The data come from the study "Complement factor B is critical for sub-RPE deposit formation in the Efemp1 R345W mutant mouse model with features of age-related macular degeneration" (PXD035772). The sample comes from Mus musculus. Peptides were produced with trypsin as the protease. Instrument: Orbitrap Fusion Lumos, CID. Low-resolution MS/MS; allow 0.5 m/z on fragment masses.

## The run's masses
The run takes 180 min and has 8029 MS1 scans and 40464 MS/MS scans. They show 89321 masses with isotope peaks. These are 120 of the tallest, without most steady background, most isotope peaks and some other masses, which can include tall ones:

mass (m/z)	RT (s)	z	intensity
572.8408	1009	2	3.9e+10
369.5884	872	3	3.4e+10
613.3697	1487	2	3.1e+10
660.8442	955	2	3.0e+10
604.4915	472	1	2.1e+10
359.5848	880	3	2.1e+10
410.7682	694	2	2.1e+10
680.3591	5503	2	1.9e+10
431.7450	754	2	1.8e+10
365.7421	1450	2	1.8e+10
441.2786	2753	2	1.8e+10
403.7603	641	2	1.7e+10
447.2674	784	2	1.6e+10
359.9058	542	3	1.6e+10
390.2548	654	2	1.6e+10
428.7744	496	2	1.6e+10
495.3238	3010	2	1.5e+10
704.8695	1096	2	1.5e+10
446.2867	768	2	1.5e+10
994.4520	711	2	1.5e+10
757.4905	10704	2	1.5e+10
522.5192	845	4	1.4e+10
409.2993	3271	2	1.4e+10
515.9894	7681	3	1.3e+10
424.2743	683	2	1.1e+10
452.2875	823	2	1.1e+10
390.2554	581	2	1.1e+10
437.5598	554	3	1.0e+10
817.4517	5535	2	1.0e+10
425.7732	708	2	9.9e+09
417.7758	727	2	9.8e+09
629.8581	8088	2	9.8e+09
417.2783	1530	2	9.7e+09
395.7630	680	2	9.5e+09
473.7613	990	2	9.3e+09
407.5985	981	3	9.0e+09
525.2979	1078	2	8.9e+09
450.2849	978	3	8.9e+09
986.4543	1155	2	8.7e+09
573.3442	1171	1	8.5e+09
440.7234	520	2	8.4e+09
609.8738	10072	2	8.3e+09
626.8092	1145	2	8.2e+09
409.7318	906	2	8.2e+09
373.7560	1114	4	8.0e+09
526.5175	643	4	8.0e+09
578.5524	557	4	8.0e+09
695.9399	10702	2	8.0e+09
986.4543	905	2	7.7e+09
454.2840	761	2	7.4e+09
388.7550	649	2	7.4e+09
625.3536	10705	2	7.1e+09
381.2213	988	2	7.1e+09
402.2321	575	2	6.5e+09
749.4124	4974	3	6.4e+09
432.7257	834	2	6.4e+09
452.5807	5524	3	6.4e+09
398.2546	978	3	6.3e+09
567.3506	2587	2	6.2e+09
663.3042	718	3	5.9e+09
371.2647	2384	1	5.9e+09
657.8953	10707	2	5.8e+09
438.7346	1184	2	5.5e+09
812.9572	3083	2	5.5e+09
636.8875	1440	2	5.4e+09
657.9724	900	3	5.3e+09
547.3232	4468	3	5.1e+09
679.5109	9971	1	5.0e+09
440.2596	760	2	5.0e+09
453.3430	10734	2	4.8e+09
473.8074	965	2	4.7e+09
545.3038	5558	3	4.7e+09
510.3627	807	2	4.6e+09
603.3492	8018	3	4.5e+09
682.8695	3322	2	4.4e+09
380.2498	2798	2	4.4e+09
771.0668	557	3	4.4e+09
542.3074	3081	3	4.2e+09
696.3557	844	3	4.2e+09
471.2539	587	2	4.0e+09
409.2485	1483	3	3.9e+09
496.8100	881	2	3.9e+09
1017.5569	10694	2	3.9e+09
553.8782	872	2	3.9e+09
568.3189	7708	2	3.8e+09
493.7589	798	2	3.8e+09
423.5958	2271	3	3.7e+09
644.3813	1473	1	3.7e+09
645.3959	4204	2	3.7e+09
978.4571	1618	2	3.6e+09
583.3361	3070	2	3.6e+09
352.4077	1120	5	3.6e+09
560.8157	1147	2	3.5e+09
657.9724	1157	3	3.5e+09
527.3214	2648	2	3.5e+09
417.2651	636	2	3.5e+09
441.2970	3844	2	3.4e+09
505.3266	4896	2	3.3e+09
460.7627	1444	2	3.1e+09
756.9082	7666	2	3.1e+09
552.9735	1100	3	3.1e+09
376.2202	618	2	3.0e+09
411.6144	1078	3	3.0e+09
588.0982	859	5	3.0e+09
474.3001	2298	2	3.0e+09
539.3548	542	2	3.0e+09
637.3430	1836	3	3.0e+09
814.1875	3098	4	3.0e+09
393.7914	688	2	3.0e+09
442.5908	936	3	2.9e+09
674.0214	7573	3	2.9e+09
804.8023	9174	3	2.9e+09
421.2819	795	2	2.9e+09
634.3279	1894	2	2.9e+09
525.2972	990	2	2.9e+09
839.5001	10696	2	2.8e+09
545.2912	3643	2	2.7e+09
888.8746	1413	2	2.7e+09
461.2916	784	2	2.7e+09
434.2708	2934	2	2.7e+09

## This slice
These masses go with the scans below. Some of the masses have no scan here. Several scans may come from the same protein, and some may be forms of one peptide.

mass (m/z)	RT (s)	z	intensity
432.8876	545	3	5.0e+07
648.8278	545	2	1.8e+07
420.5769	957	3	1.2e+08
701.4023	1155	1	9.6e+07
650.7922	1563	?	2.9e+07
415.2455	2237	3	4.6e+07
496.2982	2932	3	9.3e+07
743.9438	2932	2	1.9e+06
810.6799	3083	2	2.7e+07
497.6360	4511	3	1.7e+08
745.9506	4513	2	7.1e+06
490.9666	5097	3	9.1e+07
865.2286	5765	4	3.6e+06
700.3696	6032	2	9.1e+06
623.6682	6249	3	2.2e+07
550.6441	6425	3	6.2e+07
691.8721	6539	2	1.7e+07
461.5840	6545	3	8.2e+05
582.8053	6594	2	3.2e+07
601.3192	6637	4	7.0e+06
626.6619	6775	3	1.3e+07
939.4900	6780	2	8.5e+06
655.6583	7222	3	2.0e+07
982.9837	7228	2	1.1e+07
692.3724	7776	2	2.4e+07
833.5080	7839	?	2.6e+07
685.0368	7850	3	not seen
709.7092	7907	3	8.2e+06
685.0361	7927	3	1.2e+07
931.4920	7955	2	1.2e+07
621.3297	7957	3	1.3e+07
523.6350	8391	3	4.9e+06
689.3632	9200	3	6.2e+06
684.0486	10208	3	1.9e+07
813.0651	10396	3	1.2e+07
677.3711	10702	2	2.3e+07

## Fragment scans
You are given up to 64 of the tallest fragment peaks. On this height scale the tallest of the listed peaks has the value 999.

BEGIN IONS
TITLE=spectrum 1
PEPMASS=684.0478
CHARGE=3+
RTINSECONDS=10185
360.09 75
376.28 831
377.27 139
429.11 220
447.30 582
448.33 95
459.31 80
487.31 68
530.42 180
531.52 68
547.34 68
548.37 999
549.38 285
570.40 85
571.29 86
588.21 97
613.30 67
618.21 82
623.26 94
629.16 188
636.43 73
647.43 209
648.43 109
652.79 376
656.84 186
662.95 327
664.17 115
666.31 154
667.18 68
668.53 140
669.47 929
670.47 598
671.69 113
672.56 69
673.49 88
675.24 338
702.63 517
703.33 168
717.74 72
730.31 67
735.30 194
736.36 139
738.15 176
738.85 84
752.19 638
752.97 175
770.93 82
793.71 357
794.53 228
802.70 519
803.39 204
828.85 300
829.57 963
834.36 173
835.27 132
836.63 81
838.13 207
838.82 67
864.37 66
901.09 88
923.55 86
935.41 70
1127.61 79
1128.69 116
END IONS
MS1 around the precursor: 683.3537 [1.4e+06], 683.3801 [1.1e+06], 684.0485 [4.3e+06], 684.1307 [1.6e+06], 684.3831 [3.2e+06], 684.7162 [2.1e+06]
Marked peaks:
y1 +K[TMT6plex] 376.28
y2 +A 447.30
y3 +T 548.37
y4 +V 647.43
y6 +EM[Oxidation] 923.55
b3 +[TMT6plex]-INI 570.40
b4 +V 669.47
b8 1127.61
b9 2+ +E 629.16
b10 2+ +M[Oxidation] 702.63
b11 2+ +V 752.19
b12 2+ +T 802.70
b13 2+ +A 838.13
b12-H2O 2+ 793.71
b13-H2O 2+ 828.85
y1 isotope 377.27
y2 isotope 448.33
y3 isotope 549.38
y4 isotope 648.43
Peptide call: [TMT6plex]-INIVPDM[Oxidation]VEM[Oxidation]VTAK[TMT6plex] - 0.99

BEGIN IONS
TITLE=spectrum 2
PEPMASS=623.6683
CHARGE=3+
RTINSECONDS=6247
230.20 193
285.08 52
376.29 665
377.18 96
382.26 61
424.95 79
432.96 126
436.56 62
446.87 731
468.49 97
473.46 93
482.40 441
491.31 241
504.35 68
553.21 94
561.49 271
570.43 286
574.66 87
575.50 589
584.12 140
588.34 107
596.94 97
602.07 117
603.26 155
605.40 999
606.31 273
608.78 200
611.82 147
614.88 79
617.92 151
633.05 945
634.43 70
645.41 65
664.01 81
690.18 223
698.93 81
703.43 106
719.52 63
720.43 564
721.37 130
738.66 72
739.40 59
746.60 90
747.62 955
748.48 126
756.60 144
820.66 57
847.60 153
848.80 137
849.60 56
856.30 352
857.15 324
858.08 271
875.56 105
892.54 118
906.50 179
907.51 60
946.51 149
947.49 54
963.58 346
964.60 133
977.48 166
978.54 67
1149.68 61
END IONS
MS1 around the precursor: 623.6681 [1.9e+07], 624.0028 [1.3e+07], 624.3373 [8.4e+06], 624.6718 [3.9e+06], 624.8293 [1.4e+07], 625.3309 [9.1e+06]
Marked peaks:
y1 +K[TMT6plex] 376.29
y2 +D 491.31
y3 +N 605.40
y4 +D 720.43
y5 +W 906.50
y6 +A 977.48
b4 2+ 382.26
b5 +E 892.54
b5 2+ 446.87
b6 +A 963.58
b6 2+ 482.40
b7 +W 1149.68
b7 2+ 575.50
b8 2+ +D 633.05
b9 2+ +N 690.18
b10 2+ +D 747.62
y3-NH3 588.34
y4-NH3 703.43
b3-NH3 645.41
b5-NH3 875.56
b6-NH3 946.51
a3 634.43
prec-H2O 3+ 617.92
y1 isotope 377.18
y3 isotope 606.31
y4 isotope 721.37
y5 isotope 907.51
b6-NH3 isotope 947.49
b6 isotope 964.60
y6 isotope 978.54
Peptide call: [TMT6plex]-RLYTEAWDNDK[TMT6plex] - 0.99

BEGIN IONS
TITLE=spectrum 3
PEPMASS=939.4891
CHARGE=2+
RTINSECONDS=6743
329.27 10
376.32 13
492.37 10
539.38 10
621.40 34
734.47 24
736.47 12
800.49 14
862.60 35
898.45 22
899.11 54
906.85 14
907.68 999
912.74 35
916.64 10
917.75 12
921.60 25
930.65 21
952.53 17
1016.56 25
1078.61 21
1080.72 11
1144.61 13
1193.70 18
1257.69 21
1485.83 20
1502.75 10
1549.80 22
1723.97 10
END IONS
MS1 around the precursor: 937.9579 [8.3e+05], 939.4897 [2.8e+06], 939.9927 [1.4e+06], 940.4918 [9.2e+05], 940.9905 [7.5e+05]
Marked peaks:
y1 +K[TMT6plex] 376.32
y2 +Y 539.38
y4 +NM[Oxidation] 800.49
y6 +SE 1016.56
y7 +Q 1144.61
y8 +L 1257.69
y10 +YE 1549.80
b1 +[TMT6plex]-V 329.27
b2 +Y 492.37
b3 +E 621.40
b4 +L 734.47
b5 +Q 862.60
b7 +SE 1078.61
b10 +NM[Oxidation]Y 1502.75
b10-NH3 1485.83
a6 921.60
prec-H2O 2+ 930.65
Peptide call: [TMT6plex]-VYELQSENM[Oxidation]YK[TMT6plex] - 0.99

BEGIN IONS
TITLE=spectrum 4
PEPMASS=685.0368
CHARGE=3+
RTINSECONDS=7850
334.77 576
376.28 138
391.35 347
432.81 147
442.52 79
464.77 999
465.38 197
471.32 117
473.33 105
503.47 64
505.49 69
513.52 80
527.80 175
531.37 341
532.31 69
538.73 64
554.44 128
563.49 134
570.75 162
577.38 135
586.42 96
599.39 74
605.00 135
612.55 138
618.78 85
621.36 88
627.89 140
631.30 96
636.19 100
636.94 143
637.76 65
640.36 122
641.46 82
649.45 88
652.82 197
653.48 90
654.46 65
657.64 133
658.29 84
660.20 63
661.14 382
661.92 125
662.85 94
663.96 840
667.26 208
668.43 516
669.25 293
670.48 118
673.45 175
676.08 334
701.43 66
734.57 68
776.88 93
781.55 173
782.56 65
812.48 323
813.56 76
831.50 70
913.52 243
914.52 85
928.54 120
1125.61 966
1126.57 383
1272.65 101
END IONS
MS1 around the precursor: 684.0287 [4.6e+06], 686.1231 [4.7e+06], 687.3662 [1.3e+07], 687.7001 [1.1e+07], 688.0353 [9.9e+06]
Marked peaks:
y4 473.33
y5 +I 586.42
y7 +PE 812.48
y8 +T 913.52
y10 +PD 1125.61
y10 2+ 563.49
y11 +M[Oxidation] 1272.65
y11 2+ 636.94
b3 +[TMT6plex]-TSI 531.37
b4 +H 668.43
b4 2+ 334.77
b5 +I 781.55
b5 2+ 391.35
b6 +M[Oxidation] 928.54
b6 2+ 464.77
b7 2+ +P 513.52
b8 2+ +D 570.75
b9 2+ +T 621.36
b11 2+ +PE 734.57
y10-H2O 2+ 554.44
y11-H2O 2+ 627.89
b9-H2O 2+ 612.55
b10-H2O 2+ 661.14
a3 503.47
b3 isotope 532.31
b4 isotope 669.25
b5 isotope 782.56
y7 isotope 813.56
y8 isotope 914.52
y10 isotope 1126.57
Peptide call: [TMT6plex]-TSIHIM[Oxidation]PDTPEINLAR - 0.99

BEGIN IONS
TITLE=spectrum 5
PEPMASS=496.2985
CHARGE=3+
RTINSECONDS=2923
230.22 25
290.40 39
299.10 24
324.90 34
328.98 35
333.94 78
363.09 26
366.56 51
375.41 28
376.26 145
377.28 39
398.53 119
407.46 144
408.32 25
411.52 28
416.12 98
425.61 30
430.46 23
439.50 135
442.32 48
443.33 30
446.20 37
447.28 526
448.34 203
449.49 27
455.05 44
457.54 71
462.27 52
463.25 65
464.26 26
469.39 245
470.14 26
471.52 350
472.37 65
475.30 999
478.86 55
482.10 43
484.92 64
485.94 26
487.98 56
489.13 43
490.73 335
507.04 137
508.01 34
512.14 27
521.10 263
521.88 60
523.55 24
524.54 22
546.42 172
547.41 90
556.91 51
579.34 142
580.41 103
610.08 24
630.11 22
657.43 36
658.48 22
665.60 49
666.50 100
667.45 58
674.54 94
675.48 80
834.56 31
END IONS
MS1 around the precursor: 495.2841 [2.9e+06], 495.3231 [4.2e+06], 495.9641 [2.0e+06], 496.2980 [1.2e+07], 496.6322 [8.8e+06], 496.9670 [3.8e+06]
Marked peaks:
y1 +K[TMT6plex] 376.26
y2 +A 447.28
y3 +V 546.42
y4 +Q 674.54
b2 +[TMT6plex]-LV 442.32
b3 +H 579.34
b4 +S 666.50
b5 2+ +M[Oxidation] 407.46
b6 2+ +Q 471.52
b7 2+ +V 521.10
y1 isotope 377.28
y2 isotope 448.34
Peptide call: [TMT6plex]-LVHSM[Oxidation]QVAK[TMT6plex] - 0.99

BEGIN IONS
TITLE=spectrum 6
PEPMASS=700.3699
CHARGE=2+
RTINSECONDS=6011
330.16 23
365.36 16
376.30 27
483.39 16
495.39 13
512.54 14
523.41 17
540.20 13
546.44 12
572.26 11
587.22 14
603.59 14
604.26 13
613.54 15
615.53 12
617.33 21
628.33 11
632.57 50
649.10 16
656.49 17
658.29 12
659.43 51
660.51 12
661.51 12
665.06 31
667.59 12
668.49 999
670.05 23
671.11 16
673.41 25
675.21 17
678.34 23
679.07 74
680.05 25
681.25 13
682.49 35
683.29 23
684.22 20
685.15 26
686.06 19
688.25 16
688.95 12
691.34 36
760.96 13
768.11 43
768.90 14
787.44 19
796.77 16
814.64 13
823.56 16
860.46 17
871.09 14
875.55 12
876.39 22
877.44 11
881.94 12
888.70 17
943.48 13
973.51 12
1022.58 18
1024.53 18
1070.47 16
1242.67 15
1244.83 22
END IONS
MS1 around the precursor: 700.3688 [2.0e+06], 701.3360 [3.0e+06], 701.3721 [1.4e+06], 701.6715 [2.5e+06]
Marked peaks:
y1 +K[TMT6plex] 376.30
y3-H2O 668.49
prec-H2O 2+ 691.34
Peptide call: [TMT6plex]-YM[Oxidation]SSYFK[TMT6plex] - 0.90

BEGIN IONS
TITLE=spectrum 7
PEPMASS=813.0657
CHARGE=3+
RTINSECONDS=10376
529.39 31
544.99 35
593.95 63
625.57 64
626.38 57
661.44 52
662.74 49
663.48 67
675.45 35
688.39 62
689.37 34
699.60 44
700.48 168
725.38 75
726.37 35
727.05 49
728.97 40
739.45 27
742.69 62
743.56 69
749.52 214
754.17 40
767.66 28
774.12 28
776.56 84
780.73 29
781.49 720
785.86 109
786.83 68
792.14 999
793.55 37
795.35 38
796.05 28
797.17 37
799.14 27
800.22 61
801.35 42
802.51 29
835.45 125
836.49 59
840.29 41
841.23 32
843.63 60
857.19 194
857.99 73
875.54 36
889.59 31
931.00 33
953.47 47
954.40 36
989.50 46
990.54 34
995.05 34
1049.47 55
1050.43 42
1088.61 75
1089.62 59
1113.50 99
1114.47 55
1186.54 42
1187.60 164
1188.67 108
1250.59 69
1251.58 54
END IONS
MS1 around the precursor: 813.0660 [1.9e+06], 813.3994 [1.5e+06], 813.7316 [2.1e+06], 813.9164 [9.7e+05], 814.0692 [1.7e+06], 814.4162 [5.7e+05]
Marked peaks:
y5 725.38
y6 +D 840.29
y7 +L 953.47
y8 +C[Carbamidomethyl] 1113.50
y9 +H 1250.59
y10 2+ +V 675.45
y14 2+ 875.54
b4 688.39
b5 +F 835.45
b7 +PG 989.50
b8 +V 1088.61
b9 +V 1187.60
b13 2+ 857.19
b4 isotope 689.37
y5 isotope 726.37
b5 isotope 836.49
y7 isotope 954.40
b7 isotope 990.54
b8 isotope 1089.62
y8 isotope 1114.47
b9 isotope 1188.67
y9 isotope 1251.58
Peptide call: [TMT6plex]-EISEFPGVVHC[Carbamidomethyl]LDFQQM[Oxidation]R - 0.99

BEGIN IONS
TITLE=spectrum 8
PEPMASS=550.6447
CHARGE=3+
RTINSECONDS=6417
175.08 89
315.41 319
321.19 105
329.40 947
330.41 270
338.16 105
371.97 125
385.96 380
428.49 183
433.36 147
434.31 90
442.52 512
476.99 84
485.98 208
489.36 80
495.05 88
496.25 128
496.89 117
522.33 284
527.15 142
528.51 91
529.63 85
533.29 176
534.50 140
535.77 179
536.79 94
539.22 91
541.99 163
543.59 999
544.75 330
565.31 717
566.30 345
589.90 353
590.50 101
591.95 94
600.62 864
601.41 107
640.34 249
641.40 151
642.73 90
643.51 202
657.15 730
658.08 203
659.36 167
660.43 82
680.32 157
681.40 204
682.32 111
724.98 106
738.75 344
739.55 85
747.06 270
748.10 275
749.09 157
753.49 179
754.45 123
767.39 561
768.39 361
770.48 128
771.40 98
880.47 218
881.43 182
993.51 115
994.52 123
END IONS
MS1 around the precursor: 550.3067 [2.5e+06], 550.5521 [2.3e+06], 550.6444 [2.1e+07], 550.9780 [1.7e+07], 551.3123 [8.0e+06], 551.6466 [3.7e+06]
Marked peaks:
y1 +R 175.08
y2 +Y 338.16
y4 +NI 565.31
y5 +D 680.32
y6 +S 767.39
y7 +L 880.47
y8 +I 993.51
b4 2+ 329.40
b5 +I 770.48
b5 2+ 385.96
b6 2+ +L 442.52
b7 2+ +S 485.98
b8 2+ +D 543.59
b9 2+ +N 600.62
b10 2+ +I 657.15
b11 2+ +Y 738.75
y2-NH3 321.19
b4-NH3 640.34
b5-NH3 753.49
y4 isotope 566.30
y6 isotope 768.39
Peptide call: [TMT6plex]-RAAEILSDNIYR - 0.99

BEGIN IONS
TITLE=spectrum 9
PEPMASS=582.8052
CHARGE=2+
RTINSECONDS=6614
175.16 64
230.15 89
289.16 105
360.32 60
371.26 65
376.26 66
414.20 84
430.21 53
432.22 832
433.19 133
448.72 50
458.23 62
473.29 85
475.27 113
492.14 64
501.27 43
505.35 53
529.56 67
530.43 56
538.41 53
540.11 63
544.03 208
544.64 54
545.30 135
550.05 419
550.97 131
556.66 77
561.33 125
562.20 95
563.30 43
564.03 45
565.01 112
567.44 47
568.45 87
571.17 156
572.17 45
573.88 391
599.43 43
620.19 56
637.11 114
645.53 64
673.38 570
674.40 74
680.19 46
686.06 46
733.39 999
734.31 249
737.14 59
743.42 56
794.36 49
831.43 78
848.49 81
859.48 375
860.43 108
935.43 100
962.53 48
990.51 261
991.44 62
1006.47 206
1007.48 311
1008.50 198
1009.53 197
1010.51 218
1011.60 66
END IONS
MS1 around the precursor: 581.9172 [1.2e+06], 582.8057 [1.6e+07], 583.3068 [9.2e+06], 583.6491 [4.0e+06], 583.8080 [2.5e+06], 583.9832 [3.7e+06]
Marked peaks:
y1 +R 175.16
y3 +WM 492.14
y5 +LQ 733.39
y6 +D 848.49
b2 +[TMT6plex]-SD 432.22
b3 +L 545.30
b4 +Q 673.38
b5 +W 859.48
b6 +M 990.51
y3-NH3 475.27
b2-H2O 414.20
a6 962.53
y2-NH3 or a1 289.16
prec-H2O 2+ 573.88
b2 isotope 433.19
b4 isotope 674.40
y5 isotope 734.31
b5 isotope 860.43
b6 isotope 991.44
Peptide call: [TMT6plex]-SDLQWMR - 0.99

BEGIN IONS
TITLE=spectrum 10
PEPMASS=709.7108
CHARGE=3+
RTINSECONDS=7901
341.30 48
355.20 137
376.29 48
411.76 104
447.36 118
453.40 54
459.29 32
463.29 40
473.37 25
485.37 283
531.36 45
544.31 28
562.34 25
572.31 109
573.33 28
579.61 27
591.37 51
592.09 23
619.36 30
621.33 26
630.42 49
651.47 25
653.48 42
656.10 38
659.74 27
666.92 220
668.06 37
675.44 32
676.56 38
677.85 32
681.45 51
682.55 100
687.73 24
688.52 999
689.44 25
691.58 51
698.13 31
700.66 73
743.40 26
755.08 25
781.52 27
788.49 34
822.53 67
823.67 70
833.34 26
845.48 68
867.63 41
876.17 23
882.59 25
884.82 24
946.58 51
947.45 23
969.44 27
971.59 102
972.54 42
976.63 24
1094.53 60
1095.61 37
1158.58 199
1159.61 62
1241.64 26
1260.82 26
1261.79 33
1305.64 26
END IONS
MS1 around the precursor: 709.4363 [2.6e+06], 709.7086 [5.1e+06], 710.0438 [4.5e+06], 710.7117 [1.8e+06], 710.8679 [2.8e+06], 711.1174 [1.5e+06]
Marked peaks:
y5 619.36
y7 +PE 845.48
y8 +T 946.58
y9 2+ +D 531.36
y10 +P 1158.58
y11 +M[Oxidation] 1305.64
y11 2+ 653.48
b2 +[TMT6plex]-TQ 459.29
b3 +I 572.31
b4 2+ +H 355.20
b5 +I 822.53
b5 2+ 411.76
b6 2+ +M[Oxidation] 485.37
b8 2+ +PD 591.37
b11 2+ +TPE 755.08
y3-H2O 341.30
b3 isotope 573.33
y8 isotope 947.45
y10 isotope 1159.61
Peptide call: [TMT6plex]-TQIHIM[Oxidation]PDTPEIM[Oxidation]LAR - 0.99

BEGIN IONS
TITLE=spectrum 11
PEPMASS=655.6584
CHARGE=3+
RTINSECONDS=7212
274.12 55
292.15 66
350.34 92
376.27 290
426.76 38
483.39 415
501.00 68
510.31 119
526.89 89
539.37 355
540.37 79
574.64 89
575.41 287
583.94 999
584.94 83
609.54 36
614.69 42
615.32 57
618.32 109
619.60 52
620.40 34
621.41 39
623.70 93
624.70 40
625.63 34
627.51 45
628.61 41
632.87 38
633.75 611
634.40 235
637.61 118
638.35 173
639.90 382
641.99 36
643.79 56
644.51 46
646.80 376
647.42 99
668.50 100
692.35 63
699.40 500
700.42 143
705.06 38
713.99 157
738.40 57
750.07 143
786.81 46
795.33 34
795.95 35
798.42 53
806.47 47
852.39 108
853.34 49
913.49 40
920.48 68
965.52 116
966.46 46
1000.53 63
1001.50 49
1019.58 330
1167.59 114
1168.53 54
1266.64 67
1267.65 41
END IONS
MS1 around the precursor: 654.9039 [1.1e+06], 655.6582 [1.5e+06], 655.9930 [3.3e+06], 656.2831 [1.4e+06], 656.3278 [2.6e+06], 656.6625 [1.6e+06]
Marked peaks:
y1 +K[TMT6plex] 376.27
y2 +Y 539.37
y3 +C[Carbamidomethyl] 699.40
y3 2+ 350.34
y4 +V 798.42
y5 +D 913.49
y6 +S 1000.53
y6 2+ 501.00
b4 738.40
b5 +N 852.39
b6 +I 965.52
b6 2+ 483.39
b7 2+ +S 526.89
b8 +D 1167.59
b8 2+ 583.94
b9 +V 1266.64
b9 2+ 633.75
b10 2+ +C[Carbamidomethyl] 713.99
b11 2+ +Y 795.33
b8-H2O 2+ or b3 575.41
y2 isotope 540.37
y3 isotope 700.42
b5 isotope 853.34
b6 isotope 966.46
y6 isotope 1001.50
b8 isotope 1168.53
b9 isotope 1267.65
Peptide call: [TMT6plex]-C[Carbamidomethyl]NAYNISDVC[Carbamidomethyl]YK[TMT6plex] - 0.99

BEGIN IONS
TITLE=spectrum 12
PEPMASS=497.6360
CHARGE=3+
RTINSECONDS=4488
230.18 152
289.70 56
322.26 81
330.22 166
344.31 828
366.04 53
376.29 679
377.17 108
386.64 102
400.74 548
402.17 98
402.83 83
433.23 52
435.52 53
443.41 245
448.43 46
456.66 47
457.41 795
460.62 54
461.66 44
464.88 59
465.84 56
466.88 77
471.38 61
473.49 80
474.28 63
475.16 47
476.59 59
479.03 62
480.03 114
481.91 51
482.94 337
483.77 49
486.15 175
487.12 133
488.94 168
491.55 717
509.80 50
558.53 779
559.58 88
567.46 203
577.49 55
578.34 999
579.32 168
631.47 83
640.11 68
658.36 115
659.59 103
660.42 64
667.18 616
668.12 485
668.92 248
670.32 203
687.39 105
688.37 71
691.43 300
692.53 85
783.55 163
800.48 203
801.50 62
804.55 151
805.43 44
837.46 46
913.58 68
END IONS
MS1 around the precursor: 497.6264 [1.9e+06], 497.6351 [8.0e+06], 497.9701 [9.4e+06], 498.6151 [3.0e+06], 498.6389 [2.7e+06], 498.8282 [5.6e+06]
Marked peaks:
y1 +K[TMT6plex] 376.29
y3 +SD 578.34
y3 2+ 289.70
y4 +L 691.43
y5 +I 804.55
y5 2+ 402.83
b4 687.39
b4 2+ 344.31
b5 +I 800.48
b5 2+ 400.74
b6 +L 913.58
b8 2+ +SD 558.53
b6 2+ or b2 457.41
y1 isotope 377.17
y3 isotope 579.32
y4 isotope 692.53
b5 isotope 801.50
y5 isotope 805.43
Peptide call: [TMT6plex]-RATEILSDK[TMT6plex] - 0.99

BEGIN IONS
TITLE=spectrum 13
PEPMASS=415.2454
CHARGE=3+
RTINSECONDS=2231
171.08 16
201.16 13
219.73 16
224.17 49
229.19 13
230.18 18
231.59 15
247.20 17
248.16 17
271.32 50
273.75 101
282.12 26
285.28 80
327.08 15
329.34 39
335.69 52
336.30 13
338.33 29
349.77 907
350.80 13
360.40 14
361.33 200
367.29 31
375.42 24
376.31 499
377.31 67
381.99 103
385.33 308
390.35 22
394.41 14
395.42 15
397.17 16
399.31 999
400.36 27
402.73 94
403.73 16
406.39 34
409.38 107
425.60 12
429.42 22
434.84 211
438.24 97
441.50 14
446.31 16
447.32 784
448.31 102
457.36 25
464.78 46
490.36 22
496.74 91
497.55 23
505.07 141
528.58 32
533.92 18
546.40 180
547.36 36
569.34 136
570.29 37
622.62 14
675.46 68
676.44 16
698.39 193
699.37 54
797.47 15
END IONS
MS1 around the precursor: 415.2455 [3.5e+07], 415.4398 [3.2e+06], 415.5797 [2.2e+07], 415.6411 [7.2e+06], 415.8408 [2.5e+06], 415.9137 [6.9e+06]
Marked peaks:
y1 +K[TMT6plex] 376.31
y2 +A 447.32
y2 2+ 224.17
y3 +V 546.40
y3 2+ 273.75
y4 +E 675.46
y4 2+ 338.33
b1 +[TMT6plex]-H 367.29
b2 +A 438.24
b3 +M 569.34
b3 2+ 285.28
b4 +E 698.39
b4 2+ 349.77
b5 +V 797.47
b5 2+ 399.31
b6 2+ +A 434.84
y2-H2O 429.42
y4-H2O 2+ 329.34
b5-H2O 2+ 390.35
prec-H2O 3+ 409.38
y1 isotope 377.31
y2 isotope 448.31
y3 isotope 547.36
b3 isotope 570.29
y4 isotope 676.44
b4 isotope 699.37
Peptide call: [TMT6plex]-HAMEVAK[TMT6plex] - 0.99

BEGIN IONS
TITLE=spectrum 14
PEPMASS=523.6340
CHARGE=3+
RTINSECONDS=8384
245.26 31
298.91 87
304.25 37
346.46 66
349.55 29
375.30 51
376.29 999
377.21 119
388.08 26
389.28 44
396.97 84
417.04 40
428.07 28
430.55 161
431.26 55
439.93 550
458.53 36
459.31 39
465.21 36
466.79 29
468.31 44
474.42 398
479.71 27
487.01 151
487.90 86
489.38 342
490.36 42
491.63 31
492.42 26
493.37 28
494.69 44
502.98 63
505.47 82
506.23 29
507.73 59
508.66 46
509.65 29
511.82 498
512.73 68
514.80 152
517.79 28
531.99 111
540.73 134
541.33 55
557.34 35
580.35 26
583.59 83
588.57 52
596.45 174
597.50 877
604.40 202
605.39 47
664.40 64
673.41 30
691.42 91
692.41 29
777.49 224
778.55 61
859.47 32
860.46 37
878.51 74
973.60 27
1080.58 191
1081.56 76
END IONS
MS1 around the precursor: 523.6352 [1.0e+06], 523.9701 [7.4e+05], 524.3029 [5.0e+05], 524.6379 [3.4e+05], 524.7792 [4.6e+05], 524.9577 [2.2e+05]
Marked peaks:
y1 +K[TMT6plex] 376.29
y2 +I 489.38
y3 +D 604.40
y4 +S 691.42
y5 2+ +T 396.97
b4 664.40
b5 +I 777.49
b5 2+ 389.28
b6 +T 878.51
b6 2+ 439.93
b8 +SD 1080.58
b8 2+ 540.73
b9 2+ +I 597.50
y4-H2O 673.41
b6-H2O 860.46
b7-H2O 2+ 474.42
b8-H2O 2+ 531.99
y1 isotope 377.21
y2 isotope 490.36
y3 isotope 605.39
y4 isotope 692.41
b5 isotope 778.55
b8 isotope 1081.56
Peptide call: [TMT6plex]-YVGDITSDIK[TMT6plex] - 0.99

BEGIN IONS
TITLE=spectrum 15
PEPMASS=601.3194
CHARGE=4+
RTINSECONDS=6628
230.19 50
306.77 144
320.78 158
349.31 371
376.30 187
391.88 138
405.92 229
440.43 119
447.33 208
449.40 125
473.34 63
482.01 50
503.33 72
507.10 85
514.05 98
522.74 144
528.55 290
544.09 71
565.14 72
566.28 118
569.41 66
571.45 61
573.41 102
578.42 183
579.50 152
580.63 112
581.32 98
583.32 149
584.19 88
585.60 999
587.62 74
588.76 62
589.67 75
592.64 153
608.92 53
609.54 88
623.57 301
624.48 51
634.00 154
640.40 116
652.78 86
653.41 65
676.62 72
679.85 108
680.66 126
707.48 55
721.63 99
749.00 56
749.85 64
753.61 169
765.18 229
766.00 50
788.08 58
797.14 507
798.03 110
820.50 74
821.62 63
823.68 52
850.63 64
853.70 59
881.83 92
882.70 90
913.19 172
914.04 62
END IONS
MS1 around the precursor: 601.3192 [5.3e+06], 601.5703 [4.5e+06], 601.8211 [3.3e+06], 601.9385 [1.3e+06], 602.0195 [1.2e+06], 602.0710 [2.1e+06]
Marked peaks:
y1 +K[TMT6plex] 376.30
y2 +A 447.33
y3 +M 578.42
y4 +E 707.48
y5 +I 820.50
y9 2+ 623.57
y10 2+ +L 679.85
y11 2+ +M[Oxidation] 753.61
y12 2+ +S 797.14
y13 2+ +L 853.70
b3 +[TMT6plex]-EGS 503.33
b4 +H 640.40
b4 2+ 320.78
b5 2+ +G 349.31
b6 2+ +L 405.92
b7 2+ +S 449.40
b13 3+ 528.55
b14 3+ +I 566.28
b15 2+ +E 913.19
Peptide call: [TMT6plex]-EGSHGLSM[Oxidation]LGRPDIEMAK[TMT6plex] - 0.99

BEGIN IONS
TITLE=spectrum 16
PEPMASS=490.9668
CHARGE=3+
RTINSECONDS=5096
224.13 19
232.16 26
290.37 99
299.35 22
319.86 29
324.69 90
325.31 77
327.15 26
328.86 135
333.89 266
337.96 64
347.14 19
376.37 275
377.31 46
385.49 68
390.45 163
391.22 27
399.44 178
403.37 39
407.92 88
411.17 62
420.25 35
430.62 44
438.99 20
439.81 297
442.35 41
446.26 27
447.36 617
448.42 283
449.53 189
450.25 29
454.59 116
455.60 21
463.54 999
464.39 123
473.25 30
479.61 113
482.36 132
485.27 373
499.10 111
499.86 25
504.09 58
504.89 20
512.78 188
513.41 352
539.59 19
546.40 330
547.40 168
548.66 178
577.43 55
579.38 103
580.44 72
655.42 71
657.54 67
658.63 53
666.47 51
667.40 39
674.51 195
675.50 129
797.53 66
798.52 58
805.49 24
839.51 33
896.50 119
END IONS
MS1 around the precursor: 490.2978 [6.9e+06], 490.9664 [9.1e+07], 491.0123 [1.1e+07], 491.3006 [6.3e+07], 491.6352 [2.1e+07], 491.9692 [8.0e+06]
Relative to scan 5, this peptide measures about 16.00 Da lighter. The peaks in common include scan 5's b2, b3, b4, y1, y2, y3 and y4. Shifted by that mass, divided by the ion's charge: scan 5's b5 2+ to 399.44, b6 2+ to 463.54, b7 2+ to 512.78.
Marked peaks:
y1 +K[TMT6plex] 376.37
y2 +A 447.36
y3 +V 546.40
y4 +Q 674.51
y5 +M 805.49
y5 2+ 403.37
b2 +[TMT6plex]-LV 442.35
b3 +H 579.38
b3 2+ 290.37
b4 +S 666.47
b4 2+ 333.89
b5 +M 797.53
b5 2+ 399.44
b6 2+ +Q 463.54
b7 2+ +V 512.78
b8 2+ +A 548.66
b5-H2O 2+ 390.45
prec-H2O 3+ 485.27
y1 isotope 377.31
Peptide call: [TMT6plex]-LVHSMQVAK[TMT6plex] - 0.99

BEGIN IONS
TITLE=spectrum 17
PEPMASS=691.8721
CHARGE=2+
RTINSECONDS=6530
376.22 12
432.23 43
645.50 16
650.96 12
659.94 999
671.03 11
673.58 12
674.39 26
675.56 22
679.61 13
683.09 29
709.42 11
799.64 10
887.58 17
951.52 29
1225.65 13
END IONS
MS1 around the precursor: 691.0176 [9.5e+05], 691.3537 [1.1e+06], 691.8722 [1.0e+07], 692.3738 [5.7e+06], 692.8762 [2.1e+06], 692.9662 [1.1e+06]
Marked peaks:
y1 +K[TMT6plex] 376.22
y3 +WM[Oxidation] 709.42
y5 +LE 951.52
b2 +[TMT6plex]-SD 432.23
b4 +LE 674.39
prec-H2O 2+ 683.09
Peptide call: [TMT6plex]-SDLEWM[Oxidation]K[TMT6plex] - 0.90

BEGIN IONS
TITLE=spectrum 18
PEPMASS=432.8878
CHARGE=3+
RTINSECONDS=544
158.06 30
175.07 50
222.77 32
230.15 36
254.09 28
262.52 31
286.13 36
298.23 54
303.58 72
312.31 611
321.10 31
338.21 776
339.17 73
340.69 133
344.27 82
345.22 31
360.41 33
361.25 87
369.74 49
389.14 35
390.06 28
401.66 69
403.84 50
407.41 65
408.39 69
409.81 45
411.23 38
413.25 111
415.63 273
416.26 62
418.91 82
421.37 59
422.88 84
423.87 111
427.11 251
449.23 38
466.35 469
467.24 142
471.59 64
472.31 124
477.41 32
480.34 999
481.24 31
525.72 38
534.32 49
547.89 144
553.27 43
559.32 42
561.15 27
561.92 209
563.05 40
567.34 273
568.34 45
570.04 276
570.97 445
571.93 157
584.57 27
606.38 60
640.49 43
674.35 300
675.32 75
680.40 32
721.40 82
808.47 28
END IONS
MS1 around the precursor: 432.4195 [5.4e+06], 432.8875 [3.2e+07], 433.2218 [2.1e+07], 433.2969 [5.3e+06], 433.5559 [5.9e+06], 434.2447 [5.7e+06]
Marked peaks:
y1 +R 175.07
y2 +Y 338.21
y3 +E 467.24
y4 2+ +R 312.31
y5 2+ +D 369.74
y6 2+ +S 413.25
y7 2+ +Q 477.41
b1 +[TMT6plex]-N 344.27
b2 +Q 472.31
b3 +S 559.32
b4 +D 674.35
b5 2+ +R 415.63
b6 2+ +E 480.34
b7 2+ +Y 561.92
y3-H2O 449.23
y5-NH3 721.40
prec-H2O 3+ 427.11
b4 isotope 675.32
Peptide call: [TMT6plex]-NQSDREYR - 0.99

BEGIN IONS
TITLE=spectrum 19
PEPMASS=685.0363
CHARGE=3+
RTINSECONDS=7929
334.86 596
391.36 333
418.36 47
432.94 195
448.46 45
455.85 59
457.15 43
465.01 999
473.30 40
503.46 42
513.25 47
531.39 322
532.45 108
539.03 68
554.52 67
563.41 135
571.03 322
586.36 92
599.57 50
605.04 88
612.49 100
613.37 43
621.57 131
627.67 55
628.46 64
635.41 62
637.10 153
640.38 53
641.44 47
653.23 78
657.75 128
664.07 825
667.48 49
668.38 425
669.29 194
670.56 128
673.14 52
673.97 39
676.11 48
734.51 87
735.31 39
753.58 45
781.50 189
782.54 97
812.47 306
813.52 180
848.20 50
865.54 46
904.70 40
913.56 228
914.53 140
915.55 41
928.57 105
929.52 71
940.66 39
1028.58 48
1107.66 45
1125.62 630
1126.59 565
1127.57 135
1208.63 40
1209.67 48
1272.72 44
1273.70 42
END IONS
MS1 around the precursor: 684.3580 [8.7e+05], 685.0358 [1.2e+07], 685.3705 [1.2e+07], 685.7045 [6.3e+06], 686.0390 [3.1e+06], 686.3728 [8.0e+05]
The same precursor as scan 4. Shared peaks include that scan's y4, y5, y7, y8, y10, y10 2+, y11 and y11 2+.
Marked peaks:
y4 473.30
y5 +I 586.36
y7 +PE 812.47
y8 +T 913.56
y9 +D 1028.58
y10 +P 1125.62
y10 2+ 563.41
y11 +M[Oxidation] 1272.72
y11 2+ 637.10
b2 +[TMT6plex]-TS 418.36
b3 +I 531.39
b4 +H 668.38
b4 2+ 334.86
b5 +I 781.50
b5 2+ 391.36
b6 +M[Oxidation] 928.57
b6 2+ 465.01
b8 2+ +PD 571.03
b9 2+ +T 621.57
b11 2+ +PE 734.51
b13 2+ +IN 848.20
b14 2+ +L 904.70
y10-H2O 1107.66
b9-H2O 2+ 612.49
a3 503.46
a4 640.38
b3 isotope 532.45
b4 isotope 669.29
b5 isotope 782.54
y7 isotope 813.52
y8 isotope 914.53
b6 isotope 929.52
y10 isotope 1126.59
y11 isotope 1273.70
Peptide call: [TMT6plex]-TSIHIM[Oxidation]PDTPEINLAR - 0.99

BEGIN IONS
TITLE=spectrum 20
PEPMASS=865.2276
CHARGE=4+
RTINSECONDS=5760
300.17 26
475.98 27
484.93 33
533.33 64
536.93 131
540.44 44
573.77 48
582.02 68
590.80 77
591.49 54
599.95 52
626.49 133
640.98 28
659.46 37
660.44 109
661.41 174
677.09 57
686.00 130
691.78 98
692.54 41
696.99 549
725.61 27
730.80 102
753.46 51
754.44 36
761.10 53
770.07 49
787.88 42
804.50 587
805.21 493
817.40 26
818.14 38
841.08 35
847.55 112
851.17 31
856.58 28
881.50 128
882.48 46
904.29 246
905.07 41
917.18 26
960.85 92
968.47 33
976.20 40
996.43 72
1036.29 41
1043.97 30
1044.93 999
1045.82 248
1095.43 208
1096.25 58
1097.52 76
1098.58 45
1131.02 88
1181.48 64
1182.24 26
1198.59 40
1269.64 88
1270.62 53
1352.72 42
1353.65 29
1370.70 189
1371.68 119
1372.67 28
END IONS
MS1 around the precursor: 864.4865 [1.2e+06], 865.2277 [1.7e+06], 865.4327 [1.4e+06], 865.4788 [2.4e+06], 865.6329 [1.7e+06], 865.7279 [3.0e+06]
Marked peaks:
y3 +ERK[TMT6plex] 661.41
y10 2+ 804.50
y12 2+ +AQ 904.29
y13 2+ +L 960.85
y15 2+ +PA 1044.93
y15 3+ 696.99
y16 2+ +T 1095.43
y16 3+ 730.80
y17 2+ +A 1131.02
b3 +[TMT6plex]-TSD 533.33
b5 +YG 753.46
b6 +Q 881.50
b7 +S 968.47
b8 +E 1097.52
b9 +T 1198.59
b10 +A 1269.64
b11 +T 1370.70
b11 2+ 686.00
b13 2+ +PA 770.07
b11-H2O 1352.72
b6 isotope 882.48
b8 isotope 1098.58
b10 isotope 1270.62
b11 isotope 1371.68
Peptide call: [TMT6plex]-TSDYGQSETATPALAQPQPAK[TMT6plex]PVERK[TMT6plex] - 0.99

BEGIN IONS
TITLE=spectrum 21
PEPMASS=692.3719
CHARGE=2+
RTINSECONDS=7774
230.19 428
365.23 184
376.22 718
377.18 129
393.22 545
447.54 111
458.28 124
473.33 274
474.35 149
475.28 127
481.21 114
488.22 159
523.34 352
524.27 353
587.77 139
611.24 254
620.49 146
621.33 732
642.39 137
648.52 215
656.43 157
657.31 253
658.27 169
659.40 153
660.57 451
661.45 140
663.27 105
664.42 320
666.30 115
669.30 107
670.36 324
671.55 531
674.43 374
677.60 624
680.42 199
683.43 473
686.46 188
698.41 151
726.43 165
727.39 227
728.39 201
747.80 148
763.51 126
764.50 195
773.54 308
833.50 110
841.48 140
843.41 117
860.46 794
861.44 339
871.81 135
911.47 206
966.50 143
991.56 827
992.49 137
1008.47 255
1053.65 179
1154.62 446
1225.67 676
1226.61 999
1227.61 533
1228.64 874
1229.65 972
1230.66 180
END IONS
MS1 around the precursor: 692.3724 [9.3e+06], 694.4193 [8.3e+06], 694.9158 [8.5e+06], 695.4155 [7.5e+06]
Marked peaks:
y1 +K[TMT6plex] 376.22
y2 +F 523.34
y3 +Y 686.46
y4 +S 773.54
y5 +S 860.46
y6 +M 991.56
b1 +[TMT6plex]-Y 393.22
b2 +M 524.27
b3 +S 611.24
b4 +S 698.41
b6 +YF 1008.47
b4-H2O 680.42
a1 365.23
b5-H2O or y5-NH3 843.41
prec-H2O 2+ 683.43
y1 isotope 377.18
y6 isotope 992.49
Peptide call: [TMT6plex]-YMSSYFK[TMT6plex] - 0.99

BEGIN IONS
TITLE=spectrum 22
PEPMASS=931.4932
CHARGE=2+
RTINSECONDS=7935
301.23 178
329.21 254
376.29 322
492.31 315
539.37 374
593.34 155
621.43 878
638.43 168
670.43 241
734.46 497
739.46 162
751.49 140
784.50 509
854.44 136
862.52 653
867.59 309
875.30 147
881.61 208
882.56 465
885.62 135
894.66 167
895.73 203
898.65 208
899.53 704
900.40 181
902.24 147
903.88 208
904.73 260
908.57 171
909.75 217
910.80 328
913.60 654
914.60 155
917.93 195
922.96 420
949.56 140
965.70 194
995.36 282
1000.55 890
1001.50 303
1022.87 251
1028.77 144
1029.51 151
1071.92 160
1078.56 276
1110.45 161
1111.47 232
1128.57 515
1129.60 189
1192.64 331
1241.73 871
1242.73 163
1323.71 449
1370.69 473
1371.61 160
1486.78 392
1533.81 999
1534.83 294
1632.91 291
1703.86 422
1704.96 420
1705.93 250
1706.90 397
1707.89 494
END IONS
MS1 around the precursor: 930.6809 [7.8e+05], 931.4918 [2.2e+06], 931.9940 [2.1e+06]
Against scan 3, the neutral mass is about 15.99 Da lighter. Shared peaks include that scan's b1, b2, b3, b4, b5, b7, y1 and y2. Shifted by that mass: scan 3's b10 to 1486.78, y4 to 784.50, y6 to 1000.55, y7 to 1128.57, y8 to 1241.73.
Marked peaks:
y1 +K[TMT6plex] 376.29
y2 +Y 539.37
y3 +M 670.43
y4 +N 784.50
y5 +E 913.60
y6 +S 1000.55
y7 +Q 1128.57
y8 +L 1241.73
y9 +E 1370.69
y10 +Y 1533.81
b1 +[TMT6plex]-V 329.21
b2 +Y 492.31
b3 +E 621.43
b4 +L 734.46
b5 +Q 862.52
b6 +S 949.56
b7 +E 1078.56
b8 +N 1192.64
b9 +M 1323.71
b10 +Y 1486.78
a1 301.23
a3 593.34
prec-H2O 2+ 922.96
y5 isotope 914.60
y6 isotope 1001.50
y7 isotope 1129.60
y8 isotope 1242.73
y9 isotope 1371.61
y10 isotope 1534.83
Peptide call: [TMT6plex]-VYELQSENMYK[TMT6plex] - 0.99

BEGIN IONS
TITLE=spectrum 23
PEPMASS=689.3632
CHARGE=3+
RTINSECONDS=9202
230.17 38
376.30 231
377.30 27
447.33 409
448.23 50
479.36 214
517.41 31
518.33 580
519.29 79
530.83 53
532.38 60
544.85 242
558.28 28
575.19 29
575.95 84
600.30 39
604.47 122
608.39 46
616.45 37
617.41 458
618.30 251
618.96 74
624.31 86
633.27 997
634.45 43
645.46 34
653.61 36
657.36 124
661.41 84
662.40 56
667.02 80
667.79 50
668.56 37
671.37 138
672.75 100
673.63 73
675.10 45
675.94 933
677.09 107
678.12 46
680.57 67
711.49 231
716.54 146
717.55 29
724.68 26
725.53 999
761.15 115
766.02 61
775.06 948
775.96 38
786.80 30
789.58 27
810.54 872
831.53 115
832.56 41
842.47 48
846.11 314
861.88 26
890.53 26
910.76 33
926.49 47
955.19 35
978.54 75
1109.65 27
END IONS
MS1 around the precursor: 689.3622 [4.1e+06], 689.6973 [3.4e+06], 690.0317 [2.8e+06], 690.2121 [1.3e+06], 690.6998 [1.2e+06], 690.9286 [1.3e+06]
Marked peaks:
y1 +K[TMT6plex] 376.30
y2 +A 447.33
y3 +A 518.33
y4 +V 617.41
y5 +V 716.54
y6 +D 831.53
y7 +F 978.54
y8 +M 1109.65
b3 +[TMT6plex]-YNT 608.39
b5 +PH 842.47
b7 2+ +DM 544.85
b9 2+ +FD 675.94
b10 2+ +V 725.53
b11 2+ +V 775.06
b12 2+ +A 810.54
b13 2+ +A 846.11
b9-H2O 2+ 667.02
b6 2+ or a2 479.36
y1 isotope 377.30
y2 isotope 448.23
y3 isotope 519.29
y5 isotope 717.55
y6 isotope 832.56
Peptide call: [TMT6plex]-YNTPHDMFDVVAAK[TMT6plex] - 0.99

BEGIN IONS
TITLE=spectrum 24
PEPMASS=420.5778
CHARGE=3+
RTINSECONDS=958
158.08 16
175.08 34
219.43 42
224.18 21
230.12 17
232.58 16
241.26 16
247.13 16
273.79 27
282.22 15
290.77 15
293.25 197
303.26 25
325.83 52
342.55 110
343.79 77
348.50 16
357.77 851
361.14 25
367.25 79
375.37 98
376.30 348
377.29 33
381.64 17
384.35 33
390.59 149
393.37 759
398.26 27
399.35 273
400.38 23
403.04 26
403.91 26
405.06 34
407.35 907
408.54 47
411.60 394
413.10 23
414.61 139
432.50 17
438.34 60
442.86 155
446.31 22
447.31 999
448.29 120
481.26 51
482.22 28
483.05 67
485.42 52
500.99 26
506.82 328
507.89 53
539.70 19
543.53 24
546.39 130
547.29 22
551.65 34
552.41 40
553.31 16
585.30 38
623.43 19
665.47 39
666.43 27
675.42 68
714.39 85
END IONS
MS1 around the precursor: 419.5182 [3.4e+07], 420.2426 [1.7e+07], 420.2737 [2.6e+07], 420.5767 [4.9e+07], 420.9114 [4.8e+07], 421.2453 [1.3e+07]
Against scan 13, this peptide measures about 16.00 Da heavier. Recurring here: scan 13's b1, y1, y2, y3 and y4. Moved by the same mass, divided by the ion's charge: scan 13's b3 to 585.30, b3 2+ to 293.25, b4 to 714.39, b4 2+ to 357.77, b5 2+ to 407.35.
Marked peaks:
y1 +K[TMT6plex] 376.30
y2 +A 447.31
y3 +V 546.39
y4 +E 675.42
y5 2+ +M[Oxidation] 411.60
b1 +[TMT6plex]-H 367.25
b3 +AM[Oxidation] 585.30
b3 2+ 293.25
b4 +E 714.39
b4 2+ 357.77
b5 2+ +V 407.35
b6 2+ +A 442.86
prec-H2O 3+ 414.61
y1 isotope 377.29
y2 isotope 448.29
y3 isotope 547.29
Peptide call: [TMT6plex]-HAM[Oxidation]EVAK[TMT6plex] - 0.99

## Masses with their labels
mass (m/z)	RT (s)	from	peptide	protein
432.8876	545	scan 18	[TMT6plex]-NQSDREYR	Neb
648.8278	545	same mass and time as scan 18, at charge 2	[TMT6plex]-NQSDREYR	Neb
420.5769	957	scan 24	[TMT6plex]-HAM[Oxidation]EVAK[TMT6plex]	Neb
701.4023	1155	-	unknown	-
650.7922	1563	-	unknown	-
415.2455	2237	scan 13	[TMT6plex]-HAMEVAK[TMT6plex]	Neb
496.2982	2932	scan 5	[TMT6plex]-LVHSM[Oxidation]QVAK[TMT6plex]	Neb
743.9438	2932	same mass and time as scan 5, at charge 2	[TMT6plex]-LVHSM[Oxidation]QVAK[TMT6plex]	Neb
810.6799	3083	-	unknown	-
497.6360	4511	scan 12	[TMT6plex]-RATEILSDK[TMT6plex]	Neb
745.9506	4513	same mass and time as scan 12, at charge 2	[TMT6plex]-RATEILSDK[TMT6plex]	Neb
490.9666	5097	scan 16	[TMT6plex]-LVHSMQVAK[TMT6plex]	Neb
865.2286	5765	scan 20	[TMT6plex]-TSDYGQSETATPALAQPQPAK[TMT6plex]PVERK[TMT6plex]	Neb
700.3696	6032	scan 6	[TMT6plex]-YM[Oxidation]SSYFK[TMT6plex]	Neb
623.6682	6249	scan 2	[TMT6plex]-RLYTEAWDNDK[TMT6plex]	Neb
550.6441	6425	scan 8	[TMT6plex]-RAAEILSDNIYR	Neb
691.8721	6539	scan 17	[TMT6plex]-SDLEWM[Oxidation]K[TMT6plex]	Neb
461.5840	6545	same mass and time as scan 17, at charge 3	[TMT6plex]-SDLEWM[Oxidation]K[TMT6plex]	Neb
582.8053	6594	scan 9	[TMT6plex]-SDLQWMR	Neb
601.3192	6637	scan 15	[TMT6plex]-EGSHGLSM[Oxidation]LGRPDIEMAK[TMT6plex]	Neb
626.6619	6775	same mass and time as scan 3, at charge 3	[TMT6plex]-VYELQSENM[Oxidation]YK[TMT6plex]	Neb
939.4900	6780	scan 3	[TMT6plex]-VYELQSENM[Oxidation]YK[TMT6plex]	Neb
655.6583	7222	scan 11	[TMT6plex]-C[Carbamidomethyl]NAYNISDVC[Carbamidomethyl]YK[TMT6plex]	Neb
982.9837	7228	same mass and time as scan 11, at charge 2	[TMT6plex]-C[Carbamidomethyl]NAYNISDVC[Carbamidomethyl]YK[TMT6plex]	Neb
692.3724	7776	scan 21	[TMT6plex]-YMSSYFK[TMT6plex]	Neb
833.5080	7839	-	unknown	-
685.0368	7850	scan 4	[TMT6plex]-TSIHIM[Oxidation]PDTPEINLAR	Neb
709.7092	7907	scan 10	[TMT6plex]-TQIHIM[Oxidation]PDTPEIM[Oxidation]LAR	Neb
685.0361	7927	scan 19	[TMT6plex]-TSIHIM[Oxidation]PDTPEINLAR	Neb
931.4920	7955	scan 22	[TMT6plex]-VYELQSENMYK[TMT6plex]	Neb
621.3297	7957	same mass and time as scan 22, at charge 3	[TMT6plex]-VYELQSENMYK[TMT6plex]	Neb
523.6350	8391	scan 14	[TMT6plex]-YVGDITSDIK[TMT6plex]	Neb
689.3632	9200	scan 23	[TMT6plex]-YNTPHDMFDVVAAK[TMT6plex]	Neb
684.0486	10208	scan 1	[TMT6plex]-INIVPDM[Oxidation]VEM[Oxidation]VTAK[TMT6plex]	Neb
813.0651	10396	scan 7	[TMT6plex]-EISEFPGVVHC[Carbamidomethyl]LDFQQM[Oxidation]R	Neb
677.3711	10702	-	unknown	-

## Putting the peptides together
- Scans 1, 2, 3, 4, 5, 6, 7, 8, 9, 10, 11, 12, 13, 14, 15, 16, 17, 18, 19, 20, 21, 22, 23 and 24: 19 peptides of Nebulin (Neb, A0A571BF58). These scans cover residues 39-64, 871-878, 1132-1145, 1281-1292, 2082-2090, 2398-2408, 2895-2901, 2918-2926, 2970-2985, 3161-3172, 3688-3698, 4353-4359, 4671-4686, 5235-5252, 5513-5526, 5702-5708, 5805-5814, 6472-6478 and 6526-6543 of its 7523 residues.